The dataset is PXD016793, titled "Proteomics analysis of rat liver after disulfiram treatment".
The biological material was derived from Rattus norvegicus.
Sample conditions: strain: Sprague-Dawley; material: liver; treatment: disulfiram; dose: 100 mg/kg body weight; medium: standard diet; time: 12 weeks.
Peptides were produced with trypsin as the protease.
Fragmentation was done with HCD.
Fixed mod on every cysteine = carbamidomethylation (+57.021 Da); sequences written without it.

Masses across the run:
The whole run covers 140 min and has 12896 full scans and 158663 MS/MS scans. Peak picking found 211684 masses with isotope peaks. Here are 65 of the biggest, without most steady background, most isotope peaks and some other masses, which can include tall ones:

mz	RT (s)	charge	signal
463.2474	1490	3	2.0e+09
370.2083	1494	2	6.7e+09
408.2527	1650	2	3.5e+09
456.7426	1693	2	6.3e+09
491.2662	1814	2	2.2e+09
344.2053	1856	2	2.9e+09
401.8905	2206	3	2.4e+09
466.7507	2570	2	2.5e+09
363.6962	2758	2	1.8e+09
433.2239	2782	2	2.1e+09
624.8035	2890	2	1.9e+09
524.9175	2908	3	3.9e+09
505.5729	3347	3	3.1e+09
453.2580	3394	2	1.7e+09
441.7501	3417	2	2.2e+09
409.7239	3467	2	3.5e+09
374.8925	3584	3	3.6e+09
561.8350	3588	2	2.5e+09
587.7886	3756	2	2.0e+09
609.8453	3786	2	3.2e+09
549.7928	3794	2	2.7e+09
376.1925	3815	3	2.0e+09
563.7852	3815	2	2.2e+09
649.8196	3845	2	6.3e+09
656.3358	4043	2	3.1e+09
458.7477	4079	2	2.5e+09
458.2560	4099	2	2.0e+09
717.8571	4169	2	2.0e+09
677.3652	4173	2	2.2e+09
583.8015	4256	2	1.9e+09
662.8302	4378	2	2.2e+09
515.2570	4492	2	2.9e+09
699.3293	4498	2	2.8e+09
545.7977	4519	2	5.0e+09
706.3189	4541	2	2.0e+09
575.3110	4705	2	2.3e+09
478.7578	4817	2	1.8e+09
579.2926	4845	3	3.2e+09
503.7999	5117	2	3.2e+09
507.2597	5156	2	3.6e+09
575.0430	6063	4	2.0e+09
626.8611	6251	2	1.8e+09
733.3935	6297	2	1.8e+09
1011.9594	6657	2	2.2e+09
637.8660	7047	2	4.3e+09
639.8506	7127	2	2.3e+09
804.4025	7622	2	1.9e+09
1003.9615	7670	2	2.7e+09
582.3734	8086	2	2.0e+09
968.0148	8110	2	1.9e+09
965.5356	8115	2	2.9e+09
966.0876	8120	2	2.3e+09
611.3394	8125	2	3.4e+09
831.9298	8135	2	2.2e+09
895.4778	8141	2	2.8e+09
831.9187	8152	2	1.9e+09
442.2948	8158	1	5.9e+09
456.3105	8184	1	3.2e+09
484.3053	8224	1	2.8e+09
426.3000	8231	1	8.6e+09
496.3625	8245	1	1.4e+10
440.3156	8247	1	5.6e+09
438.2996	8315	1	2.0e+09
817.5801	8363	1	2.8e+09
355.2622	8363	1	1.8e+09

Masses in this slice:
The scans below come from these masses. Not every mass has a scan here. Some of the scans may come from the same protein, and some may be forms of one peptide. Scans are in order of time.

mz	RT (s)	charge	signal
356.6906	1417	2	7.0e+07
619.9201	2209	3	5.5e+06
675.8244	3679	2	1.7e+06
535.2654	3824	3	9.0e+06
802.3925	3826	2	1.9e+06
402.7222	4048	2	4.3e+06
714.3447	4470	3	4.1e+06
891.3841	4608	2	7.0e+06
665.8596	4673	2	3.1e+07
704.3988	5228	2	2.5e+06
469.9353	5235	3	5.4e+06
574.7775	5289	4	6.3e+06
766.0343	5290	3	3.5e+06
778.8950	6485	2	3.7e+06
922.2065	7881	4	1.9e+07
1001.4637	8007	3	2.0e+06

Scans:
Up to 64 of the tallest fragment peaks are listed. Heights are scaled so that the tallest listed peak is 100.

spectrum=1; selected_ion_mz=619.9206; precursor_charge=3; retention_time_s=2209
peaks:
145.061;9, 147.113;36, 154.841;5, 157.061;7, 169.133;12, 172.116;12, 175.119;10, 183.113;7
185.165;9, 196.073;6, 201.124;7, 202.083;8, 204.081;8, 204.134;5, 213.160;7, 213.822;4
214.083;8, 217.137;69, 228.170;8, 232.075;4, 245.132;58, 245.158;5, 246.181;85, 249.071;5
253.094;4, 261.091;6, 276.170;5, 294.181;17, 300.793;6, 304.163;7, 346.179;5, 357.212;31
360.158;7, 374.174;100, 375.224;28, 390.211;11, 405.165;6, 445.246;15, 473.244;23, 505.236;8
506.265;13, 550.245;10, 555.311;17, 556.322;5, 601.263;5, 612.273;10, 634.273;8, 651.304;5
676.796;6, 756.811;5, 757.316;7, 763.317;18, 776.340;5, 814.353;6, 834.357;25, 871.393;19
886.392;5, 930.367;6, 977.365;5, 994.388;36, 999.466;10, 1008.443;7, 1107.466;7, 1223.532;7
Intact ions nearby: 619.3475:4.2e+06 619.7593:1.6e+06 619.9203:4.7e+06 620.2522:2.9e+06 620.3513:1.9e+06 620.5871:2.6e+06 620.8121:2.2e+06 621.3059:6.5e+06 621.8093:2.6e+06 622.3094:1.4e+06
Peaks accounted for:
y1	147.113
y2	294.181
y5	651.304
y7	871.393
y8	1008.443
y11	1223.532
y11++	612.273
y12++	676.796
y13++	756.811
b2	145.061
y2-H2O	276.170
b3-H2O	214.083
y13++ isotope	757.316
Sequences that fit:
1. GSSNCEGGTHGYNNEFK [90%]
Source protein: Ectonucleotide pyrophosphatase/phosphodiesterase family member 3 (Enpp3, P97675)

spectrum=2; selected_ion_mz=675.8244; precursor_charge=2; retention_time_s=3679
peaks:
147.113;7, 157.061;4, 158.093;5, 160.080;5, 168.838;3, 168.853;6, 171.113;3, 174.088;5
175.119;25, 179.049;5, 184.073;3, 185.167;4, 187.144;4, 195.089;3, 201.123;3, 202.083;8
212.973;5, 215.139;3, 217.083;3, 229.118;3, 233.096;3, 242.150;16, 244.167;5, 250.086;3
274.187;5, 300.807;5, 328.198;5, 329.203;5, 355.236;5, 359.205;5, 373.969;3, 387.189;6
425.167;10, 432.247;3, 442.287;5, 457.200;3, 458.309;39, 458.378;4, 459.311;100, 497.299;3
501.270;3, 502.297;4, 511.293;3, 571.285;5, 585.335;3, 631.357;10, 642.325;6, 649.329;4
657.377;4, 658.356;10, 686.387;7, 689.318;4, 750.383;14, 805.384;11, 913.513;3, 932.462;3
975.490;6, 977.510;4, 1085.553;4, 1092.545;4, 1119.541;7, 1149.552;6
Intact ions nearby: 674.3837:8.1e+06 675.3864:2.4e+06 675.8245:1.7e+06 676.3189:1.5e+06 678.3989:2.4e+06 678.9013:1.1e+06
Peaks accounted for:
y1	175.119
y2	274.187
y4	502.297
y5	649.329
y6	750.383
y8	977.510
y9	1092.545
y10	1149.552
b2	202.083
y1-NH3	158.093
y5-CH4SO	585.335
y6-CH4SO	686.387
y8-CH4SO	913.513
y10-CH4SO	1085.553
b2-H2O	184.073
a2	174.088
Sequences that fit:
1. NSGDNLTM[Oxidation]EVVR [90%]
Source protein: Integral membrane transport protein UST5r (Ust5r, A0A9K3Y8C4)

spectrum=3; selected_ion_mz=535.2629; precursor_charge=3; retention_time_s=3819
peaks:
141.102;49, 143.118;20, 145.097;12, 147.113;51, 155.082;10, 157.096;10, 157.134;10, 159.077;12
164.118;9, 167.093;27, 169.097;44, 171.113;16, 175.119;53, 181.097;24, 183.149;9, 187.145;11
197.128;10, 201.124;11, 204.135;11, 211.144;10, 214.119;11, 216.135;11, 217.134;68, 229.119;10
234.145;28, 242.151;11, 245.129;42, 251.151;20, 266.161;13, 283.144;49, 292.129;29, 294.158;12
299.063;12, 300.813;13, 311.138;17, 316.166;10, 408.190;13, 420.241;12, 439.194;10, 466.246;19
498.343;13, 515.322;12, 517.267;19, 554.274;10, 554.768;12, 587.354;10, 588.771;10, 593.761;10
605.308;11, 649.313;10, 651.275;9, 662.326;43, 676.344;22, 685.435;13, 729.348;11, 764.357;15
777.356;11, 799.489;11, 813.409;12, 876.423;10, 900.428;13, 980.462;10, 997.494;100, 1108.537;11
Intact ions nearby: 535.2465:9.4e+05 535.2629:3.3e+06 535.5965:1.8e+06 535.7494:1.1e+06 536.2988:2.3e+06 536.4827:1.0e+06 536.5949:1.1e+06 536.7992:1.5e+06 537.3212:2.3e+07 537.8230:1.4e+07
Peaks accounted for:
y1	147.113
y2	234.145
y5	605.308
y6	676.344
y7	813.409
y8	900.428
y9	997.494
b2	169.097
b3	316.166
b13++	729.348
y2-H2O	216.135
y5-H2O++	294.158
y9-NH3	980.462
y10-NH3	1108.537
y10-H2O++	554.274
y10-NH3++	554.768
a2	141.102
int. PFY	408.190
int. FYQ	439.194
int. PSHAEE	651.275
Sequences that fit:
1. APFYQPSHAEELSK [99%]
Source protein: Ectonucleotide pyrophosphatase/phosphodiesterase family member 3 (Enpp3, P97675)

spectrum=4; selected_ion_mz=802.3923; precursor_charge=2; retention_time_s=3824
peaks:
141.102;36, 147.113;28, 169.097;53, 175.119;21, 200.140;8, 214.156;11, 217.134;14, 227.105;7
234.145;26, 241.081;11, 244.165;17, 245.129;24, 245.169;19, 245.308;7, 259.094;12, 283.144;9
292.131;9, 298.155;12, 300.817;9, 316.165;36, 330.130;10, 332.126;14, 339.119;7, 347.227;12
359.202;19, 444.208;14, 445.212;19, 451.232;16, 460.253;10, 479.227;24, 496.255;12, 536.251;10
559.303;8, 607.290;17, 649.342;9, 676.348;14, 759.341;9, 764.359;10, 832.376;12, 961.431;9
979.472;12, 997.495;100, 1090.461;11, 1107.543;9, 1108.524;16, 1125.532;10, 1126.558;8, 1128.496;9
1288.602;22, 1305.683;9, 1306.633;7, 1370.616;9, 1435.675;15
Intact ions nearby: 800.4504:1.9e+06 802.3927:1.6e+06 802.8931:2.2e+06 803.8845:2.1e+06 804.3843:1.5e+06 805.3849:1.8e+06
Same neutral mass as scan 3, at another charge and at about the same time. Shared peaks include scan 3's b2, b3, y1, y2, y6 and y9.
Peaks accounted for:
y1	147.113
y2	234.145
y3	347.227
y6	676.348
y9	997.495
y10	1125.532
y11	1288.602
y12	1435.675
b2	169.097
b3	316.165
b4	479.227
b5	607.290
b10	1128.496
b12	1370.616
y9-H2O	979.472
y10-H2O	1107.543
y10-NH3	1108.524
b3-H2O	298.155
a2	141.102
a4	451.232
int. PF-CO	217.134
int. PF	245.129
int. AEE	330.130
int. PFYQ	536.251
Sequences that fit:
1. APFYQPSHAEELSK [99%]
Source protein: Ectonucleotide pyrophosphatase/phosphodiesterase family member 3 (Enpp3, P97675)

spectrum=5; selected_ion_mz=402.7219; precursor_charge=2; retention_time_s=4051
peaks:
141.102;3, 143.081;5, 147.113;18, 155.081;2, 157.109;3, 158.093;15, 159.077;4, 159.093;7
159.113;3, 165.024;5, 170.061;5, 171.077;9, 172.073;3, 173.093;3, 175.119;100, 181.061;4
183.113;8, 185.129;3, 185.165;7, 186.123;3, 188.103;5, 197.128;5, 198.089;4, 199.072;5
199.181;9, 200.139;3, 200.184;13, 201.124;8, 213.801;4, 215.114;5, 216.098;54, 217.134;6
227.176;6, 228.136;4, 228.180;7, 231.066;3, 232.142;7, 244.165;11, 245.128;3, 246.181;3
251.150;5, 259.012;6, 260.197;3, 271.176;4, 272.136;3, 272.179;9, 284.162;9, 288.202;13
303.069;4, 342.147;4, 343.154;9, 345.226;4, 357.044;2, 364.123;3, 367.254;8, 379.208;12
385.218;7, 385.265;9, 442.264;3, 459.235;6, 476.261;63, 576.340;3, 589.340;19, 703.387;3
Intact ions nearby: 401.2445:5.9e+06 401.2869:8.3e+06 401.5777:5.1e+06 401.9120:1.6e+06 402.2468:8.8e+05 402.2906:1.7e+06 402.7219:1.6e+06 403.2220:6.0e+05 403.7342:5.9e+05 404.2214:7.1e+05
Peaks accounted for:
y1	175.119
y2	232.142
y3	379.208
y4	476.261
y5	589.340
y6	703.387
b2	216.098
y1-H2O	157.109
y1-NH3	158.093
y2-NH3	215.114
y4-NH3	459.235
b2-H2O	198.089
b2-NH3	199.072
a2	188.103
int. NL-CO	200.139
int. PF-CO	217.134
int. NL	228.136
int. PF	245.128
Sequences that fit:
1. TNLPFGR [99%]
Source protein: Ectonucleotide pyrophosphatase/phosphodiesterase family member 3 (Enpp3, P97675)

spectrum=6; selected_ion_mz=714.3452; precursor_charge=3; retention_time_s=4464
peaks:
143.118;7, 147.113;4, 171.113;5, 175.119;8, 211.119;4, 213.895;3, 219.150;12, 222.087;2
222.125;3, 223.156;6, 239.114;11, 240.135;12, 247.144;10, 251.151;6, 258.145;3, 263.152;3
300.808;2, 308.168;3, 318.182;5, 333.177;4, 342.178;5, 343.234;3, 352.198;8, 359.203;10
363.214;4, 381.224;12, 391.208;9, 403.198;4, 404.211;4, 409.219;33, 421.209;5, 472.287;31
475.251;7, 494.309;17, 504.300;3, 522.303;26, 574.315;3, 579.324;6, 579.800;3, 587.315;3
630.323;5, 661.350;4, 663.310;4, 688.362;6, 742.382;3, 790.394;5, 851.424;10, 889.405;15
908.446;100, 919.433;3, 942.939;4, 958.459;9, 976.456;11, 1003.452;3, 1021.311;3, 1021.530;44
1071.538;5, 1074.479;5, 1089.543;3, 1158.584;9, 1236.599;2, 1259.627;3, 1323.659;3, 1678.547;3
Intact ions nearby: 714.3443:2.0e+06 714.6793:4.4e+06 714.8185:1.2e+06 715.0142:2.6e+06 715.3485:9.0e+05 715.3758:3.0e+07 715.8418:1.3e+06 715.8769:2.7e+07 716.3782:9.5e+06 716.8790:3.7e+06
Peaks accounted for:
y1	147.113
y3	333.177
y4	404.211
y5	475.251
y6	574.315
y7	661.350
y8	790.394
y9	919.433
y10	976.456
y11	1089.543
y12	1236.599
y13	1323.659
b2	258.145
b3	421.209
y10-H2O	958.459
y11-H2O	1071.538
b2-H2O	240.135
b3-H2O	403.198
b5-H2O	663.310
Sequences that fit:
1. EKYPYHSFIGEESVAAGEK [99%]
Source protein: a variant or close relative of Inositol monophosphatase 1 (Impa1, P97697)

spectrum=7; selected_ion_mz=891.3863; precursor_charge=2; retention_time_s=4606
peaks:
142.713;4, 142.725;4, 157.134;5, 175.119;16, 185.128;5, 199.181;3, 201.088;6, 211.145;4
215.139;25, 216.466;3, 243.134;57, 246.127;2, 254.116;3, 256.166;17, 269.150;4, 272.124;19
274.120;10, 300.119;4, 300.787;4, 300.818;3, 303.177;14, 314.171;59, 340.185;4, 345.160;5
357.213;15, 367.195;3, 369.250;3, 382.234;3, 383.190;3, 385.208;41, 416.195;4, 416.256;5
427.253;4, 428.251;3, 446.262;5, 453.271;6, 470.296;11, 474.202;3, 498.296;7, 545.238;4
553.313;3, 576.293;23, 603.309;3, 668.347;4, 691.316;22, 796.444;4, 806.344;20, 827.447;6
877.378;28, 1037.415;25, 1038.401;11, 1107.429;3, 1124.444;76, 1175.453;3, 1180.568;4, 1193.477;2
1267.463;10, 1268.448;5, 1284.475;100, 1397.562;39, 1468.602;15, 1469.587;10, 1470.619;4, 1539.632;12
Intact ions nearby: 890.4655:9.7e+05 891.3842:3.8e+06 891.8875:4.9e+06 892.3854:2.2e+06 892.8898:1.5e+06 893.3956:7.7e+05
Peaks accounted for:
y1	175.119
y2	303.177
y3	416.256
y4	576.293
y5	691.316
y6	806.344
y7	877.378
y8	1037.415
y9	1124.444
y10	1284.475
y11	1397.562
y12	1468.602
y13	1539.632
b2	243.134
b3	314.171
b4	385.208
b5	498.296
y9-NH3	1107.429
y10-NH3	1267.463
b4-H2O	367.195
a2	215.139
a4	357.213
a5	470.296
int. AL-CO	157.134
int. AL	185.128
int. EA	201.088
int. LC-CO	246.127
int. AAL	256.166
int. EAA	272.124
int. LC	274.120
int. ALC	345.160
int. AALC	416.195
Sequences that fit:
1. LEAALCSCADDCLQR [99%]
Source protein: Ectonucleotide pyrophosphatase/phosphodiesterase family member 3 (Enpp3, P97675)

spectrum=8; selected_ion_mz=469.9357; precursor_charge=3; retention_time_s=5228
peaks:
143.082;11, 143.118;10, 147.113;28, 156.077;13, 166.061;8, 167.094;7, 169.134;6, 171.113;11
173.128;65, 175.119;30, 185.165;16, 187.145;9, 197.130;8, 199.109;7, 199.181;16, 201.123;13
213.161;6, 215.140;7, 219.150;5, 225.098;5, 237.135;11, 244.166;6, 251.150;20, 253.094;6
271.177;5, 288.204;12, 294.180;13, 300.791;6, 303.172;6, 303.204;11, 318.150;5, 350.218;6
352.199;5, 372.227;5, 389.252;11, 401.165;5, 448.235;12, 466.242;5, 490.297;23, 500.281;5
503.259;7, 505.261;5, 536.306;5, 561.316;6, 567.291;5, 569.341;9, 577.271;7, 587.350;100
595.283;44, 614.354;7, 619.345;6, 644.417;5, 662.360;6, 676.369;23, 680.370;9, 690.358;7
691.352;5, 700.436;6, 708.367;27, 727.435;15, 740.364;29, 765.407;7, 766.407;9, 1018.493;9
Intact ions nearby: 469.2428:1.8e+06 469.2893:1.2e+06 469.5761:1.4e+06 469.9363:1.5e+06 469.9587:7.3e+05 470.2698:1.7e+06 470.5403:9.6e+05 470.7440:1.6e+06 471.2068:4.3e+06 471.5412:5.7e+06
Peaks accounted for:
y1	175.119
y2	288.204
y3	389.252
y4	490.297
y5	587.350
y5++	294.180
y6	700.436
b2	251.150
b3	352.199
b4	466.242
b5	595.283
b6	708.367
y2-NH3	271.177
y3-NH3	372.227
y4-NH3++	237.135
y5-H2O	569.341
b4-H2O	448.235
b5-H2O	577.271
b6-H2O	690.358
b6-NH3	691.352
a5	567.291
a6	680.370
int. PT-CO	171.113
int. TL-CO	187.145
int. TL-H2O	197.130
int. PT	199.109
int. TL	215.140
Sequences that fit:
1. LHTNELLPTTLR [99%]
Source protein: Integral membrane transport protein UST5r (Ust5r, A0A9K3Y8C4)

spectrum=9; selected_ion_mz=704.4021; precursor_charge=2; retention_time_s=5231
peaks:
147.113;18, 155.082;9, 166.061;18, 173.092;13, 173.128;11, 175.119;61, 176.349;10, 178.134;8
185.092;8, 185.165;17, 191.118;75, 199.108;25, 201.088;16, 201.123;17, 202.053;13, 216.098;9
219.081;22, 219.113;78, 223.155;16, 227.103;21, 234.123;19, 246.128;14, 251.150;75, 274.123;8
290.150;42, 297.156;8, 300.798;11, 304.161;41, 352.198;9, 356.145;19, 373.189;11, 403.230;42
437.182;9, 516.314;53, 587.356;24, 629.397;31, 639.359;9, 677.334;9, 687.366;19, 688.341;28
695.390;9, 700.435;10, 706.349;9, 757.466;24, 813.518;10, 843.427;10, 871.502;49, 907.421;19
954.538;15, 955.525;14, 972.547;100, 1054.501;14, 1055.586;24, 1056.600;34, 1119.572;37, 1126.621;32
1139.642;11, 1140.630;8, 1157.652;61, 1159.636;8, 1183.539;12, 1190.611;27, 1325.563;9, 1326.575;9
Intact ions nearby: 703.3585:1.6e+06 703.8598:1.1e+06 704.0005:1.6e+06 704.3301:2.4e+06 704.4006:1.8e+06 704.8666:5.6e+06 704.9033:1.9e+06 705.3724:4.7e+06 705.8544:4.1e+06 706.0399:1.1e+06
The same neutral mass as scan 8, at another charge and at about the same time. The peaks in common include scan 8's b2, b3, y1, y5 and y6.
Peaks accounted for:
y1	175.119
y5	587.356
y6	700.435
y7	813.518
y9	1056.600
y10	1157.652
b2	251.150
b3	352.198
y10-H2O	1139.642
y10-NH3	1140.630
a2	223.155
precursor-H2O++	695.390
Sequences that fit:
1. LHTNELLPTTLR [99%]
Source protein: Integral membrane transport protein UST5r (Ust5r, A0A9K3Y8C4)
Probable co-eluting peptide: AFAM[Oxidation]TNQILVER, 2+, precursor 704.87. Ions: b2 219.113, b3 290.150, y2 304.161, y3 403.230, b4 437.182, y4 516.314, y5 629.397, y7 871.502, y8 972.547

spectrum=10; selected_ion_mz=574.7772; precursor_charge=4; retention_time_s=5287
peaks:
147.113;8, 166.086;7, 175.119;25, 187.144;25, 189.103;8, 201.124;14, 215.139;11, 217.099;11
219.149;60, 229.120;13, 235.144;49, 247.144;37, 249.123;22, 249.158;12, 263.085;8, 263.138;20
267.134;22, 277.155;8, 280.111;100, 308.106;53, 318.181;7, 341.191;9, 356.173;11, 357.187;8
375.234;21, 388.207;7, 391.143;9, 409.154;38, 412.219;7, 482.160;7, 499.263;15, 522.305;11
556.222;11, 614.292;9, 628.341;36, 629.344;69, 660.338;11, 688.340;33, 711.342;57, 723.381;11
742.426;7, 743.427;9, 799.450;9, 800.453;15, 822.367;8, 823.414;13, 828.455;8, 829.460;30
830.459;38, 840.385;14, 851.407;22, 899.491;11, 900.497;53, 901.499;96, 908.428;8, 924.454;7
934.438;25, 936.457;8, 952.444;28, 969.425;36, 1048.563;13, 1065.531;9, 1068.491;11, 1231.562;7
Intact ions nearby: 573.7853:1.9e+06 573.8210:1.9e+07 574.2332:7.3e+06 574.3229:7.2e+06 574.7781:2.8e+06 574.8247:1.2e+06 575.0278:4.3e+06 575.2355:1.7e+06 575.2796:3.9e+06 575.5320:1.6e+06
Peaks accounted for:
y1	147.113
y3	341.191
y5	499.263
y6	614.292
y7	711.342
y7++	356.173
y8	840.385
y9	969.425
y10	1068.491
y11	1231.562
b3	357.187
b6	688.340
b7	851.407
b8	952.444
b9	1065.531
y8-H2O	822.367
b8-H2O	934.438
a7	823.414
a8	924.454
Sequences that fit:
1. AERPSFYTIYVEEPDSAGHK [99%]
Source protein: Ectonucleotide pyrophosphatase/phosphodiesterase family member 3 (Enpp3, P97675)

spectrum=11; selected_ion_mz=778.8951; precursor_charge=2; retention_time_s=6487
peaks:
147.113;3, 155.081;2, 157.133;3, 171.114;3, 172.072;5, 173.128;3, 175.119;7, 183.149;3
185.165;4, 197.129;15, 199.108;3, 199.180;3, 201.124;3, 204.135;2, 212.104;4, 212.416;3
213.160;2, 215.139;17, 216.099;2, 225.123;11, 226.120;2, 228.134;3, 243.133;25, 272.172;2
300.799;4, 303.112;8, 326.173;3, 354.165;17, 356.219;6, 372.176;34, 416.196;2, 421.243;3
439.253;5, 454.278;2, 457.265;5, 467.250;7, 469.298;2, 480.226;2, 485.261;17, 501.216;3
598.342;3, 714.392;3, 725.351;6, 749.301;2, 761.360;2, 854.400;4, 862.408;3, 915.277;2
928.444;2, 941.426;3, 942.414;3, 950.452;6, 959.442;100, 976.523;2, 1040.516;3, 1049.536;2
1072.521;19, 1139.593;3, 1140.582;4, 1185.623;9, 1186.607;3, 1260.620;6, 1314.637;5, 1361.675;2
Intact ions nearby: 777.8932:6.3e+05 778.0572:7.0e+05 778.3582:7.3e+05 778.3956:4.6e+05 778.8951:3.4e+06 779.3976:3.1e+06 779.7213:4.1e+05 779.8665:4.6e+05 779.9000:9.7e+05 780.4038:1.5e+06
Peaks accounted for:
y6	749.301
y8	959.442
y8++	480.226
y9	1072.521
y10	1185.623
y11	1314.637
b2	243.133
b3	372.176
b4	485.261
b5	598.342
y8-H2O	941.426
y8-NH3	942.414
b2-H2O	225.123
b3-H2O	354.165
b4-H2O	467.250
a2	215.139
a4	457.265
int. LEI	356.219
int. LEII	469.298
Sequences that fit:
1. ELEIIPLQRDDES [90%]
Source protein: Inositol monophosphatase 1 (Impa1, P97697)

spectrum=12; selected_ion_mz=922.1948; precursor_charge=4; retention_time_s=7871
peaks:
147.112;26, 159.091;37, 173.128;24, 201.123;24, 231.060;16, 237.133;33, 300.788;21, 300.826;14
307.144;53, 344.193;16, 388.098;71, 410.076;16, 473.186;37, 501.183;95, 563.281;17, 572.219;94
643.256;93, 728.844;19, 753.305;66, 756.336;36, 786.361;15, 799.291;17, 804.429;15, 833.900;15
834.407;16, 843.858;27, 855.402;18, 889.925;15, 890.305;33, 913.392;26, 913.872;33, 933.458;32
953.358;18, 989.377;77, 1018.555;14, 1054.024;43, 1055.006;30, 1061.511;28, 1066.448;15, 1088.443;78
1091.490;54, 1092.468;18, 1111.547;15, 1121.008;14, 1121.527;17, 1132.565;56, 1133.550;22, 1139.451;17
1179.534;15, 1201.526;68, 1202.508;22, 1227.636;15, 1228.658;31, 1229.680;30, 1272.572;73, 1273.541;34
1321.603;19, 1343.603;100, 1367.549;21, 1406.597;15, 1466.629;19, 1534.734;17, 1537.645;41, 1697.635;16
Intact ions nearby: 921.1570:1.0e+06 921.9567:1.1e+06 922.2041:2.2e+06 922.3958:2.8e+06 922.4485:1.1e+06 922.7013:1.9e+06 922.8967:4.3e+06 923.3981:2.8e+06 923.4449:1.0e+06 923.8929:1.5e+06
Peaks accounted for:
y1	147.112
y18++	1054.024
b7	799.291
b9	953.358
b10	1139.451
b12	1367.549
b13	1466.629
Imm-W	159.091
Sequences that fit:
1. THTPDSCPGWLDVLPFVVPHRPTNVESCPENK [60%]
2. something else [40%]
Source protein: Ectonucleotide pyrophosphatase/phosphodiesterase family member 3 (Enpp3, P97675), if the peptide is right

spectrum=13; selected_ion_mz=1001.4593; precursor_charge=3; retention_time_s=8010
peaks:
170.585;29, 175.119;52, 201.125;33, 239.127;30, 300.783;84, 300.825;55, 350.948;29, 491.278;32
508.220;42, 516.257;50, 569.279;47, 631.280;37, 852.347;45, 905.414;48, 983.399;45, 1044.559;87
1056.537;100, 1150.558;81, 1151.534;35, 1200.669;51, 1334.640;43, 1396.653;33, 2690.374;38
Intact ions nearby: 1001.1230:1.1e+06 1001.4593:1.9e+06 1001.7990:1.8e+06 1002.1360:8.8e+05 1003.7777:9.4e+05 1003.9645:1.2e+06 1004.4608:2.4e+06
Peaks accounted for: none
Sequences that fit: no confident match

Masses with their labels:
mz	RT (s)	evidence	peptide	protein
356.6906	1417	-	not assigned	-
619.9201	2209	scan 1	GSSNCEGGTHGYNNEFK	Enpp3
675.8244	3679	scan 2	NSGDNLTM[Oxidation]EVVR	Ust5r
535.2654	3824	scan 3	APFYQPSHAEELSK	Enpp3
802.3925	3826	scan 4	APFYQPSHAEELSK	Enpp3
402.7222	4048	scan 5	TNLPFGR	Enpp3
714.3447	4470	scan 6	EKYPYHSFIGEESVAAGEK	a variant or close relative of Impa1
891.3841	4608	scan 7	LEAALCSCADDCLQR	Enpp3
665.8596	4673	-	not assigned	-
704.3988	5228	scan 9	LHTNELLPTTLR	Ust5r
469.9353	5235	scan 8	LHTNELLPTTLR	Ust5r
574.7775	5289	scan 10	AERPSFYTIYVEEPDSAGHK	Enpp3
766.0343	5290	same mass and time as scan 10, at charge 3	AERPSFYTIYVEEPDSAGHK	Enpp3
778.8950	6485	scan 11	ELEIIPLQRDDES	Impa1
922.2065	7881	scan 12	THTPDSCPGWLDVLPFVVPHRPTNVESCPENK (uncertain)	Enpp3, if the peptide is right
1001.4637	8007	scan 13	not assigned	-

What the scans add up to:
- Scans 1, 3, 4, 5, 7 and 10: 5 peptides of Ectonucleotide pyrophosphatase/phosphodiesterase family member 3 (Enpp3, P97675). These scans cover residues 109-123, 312-331, 474-490, 545-558 and 606-612 of its 875 residues. Scan 12 may belong here too.
- Scans 2, 8 and 9: 2 peptides of Integral membrane transport protein UST5r (Ust5r, A0A9K3Y8C4). These scans cover residues 310-321 and 454-465 of its 552 residues.
- Scans 6 and 11: 2 peptides of Inositol monophosphatase 1 (Impa1, P97697) or of its close relatives.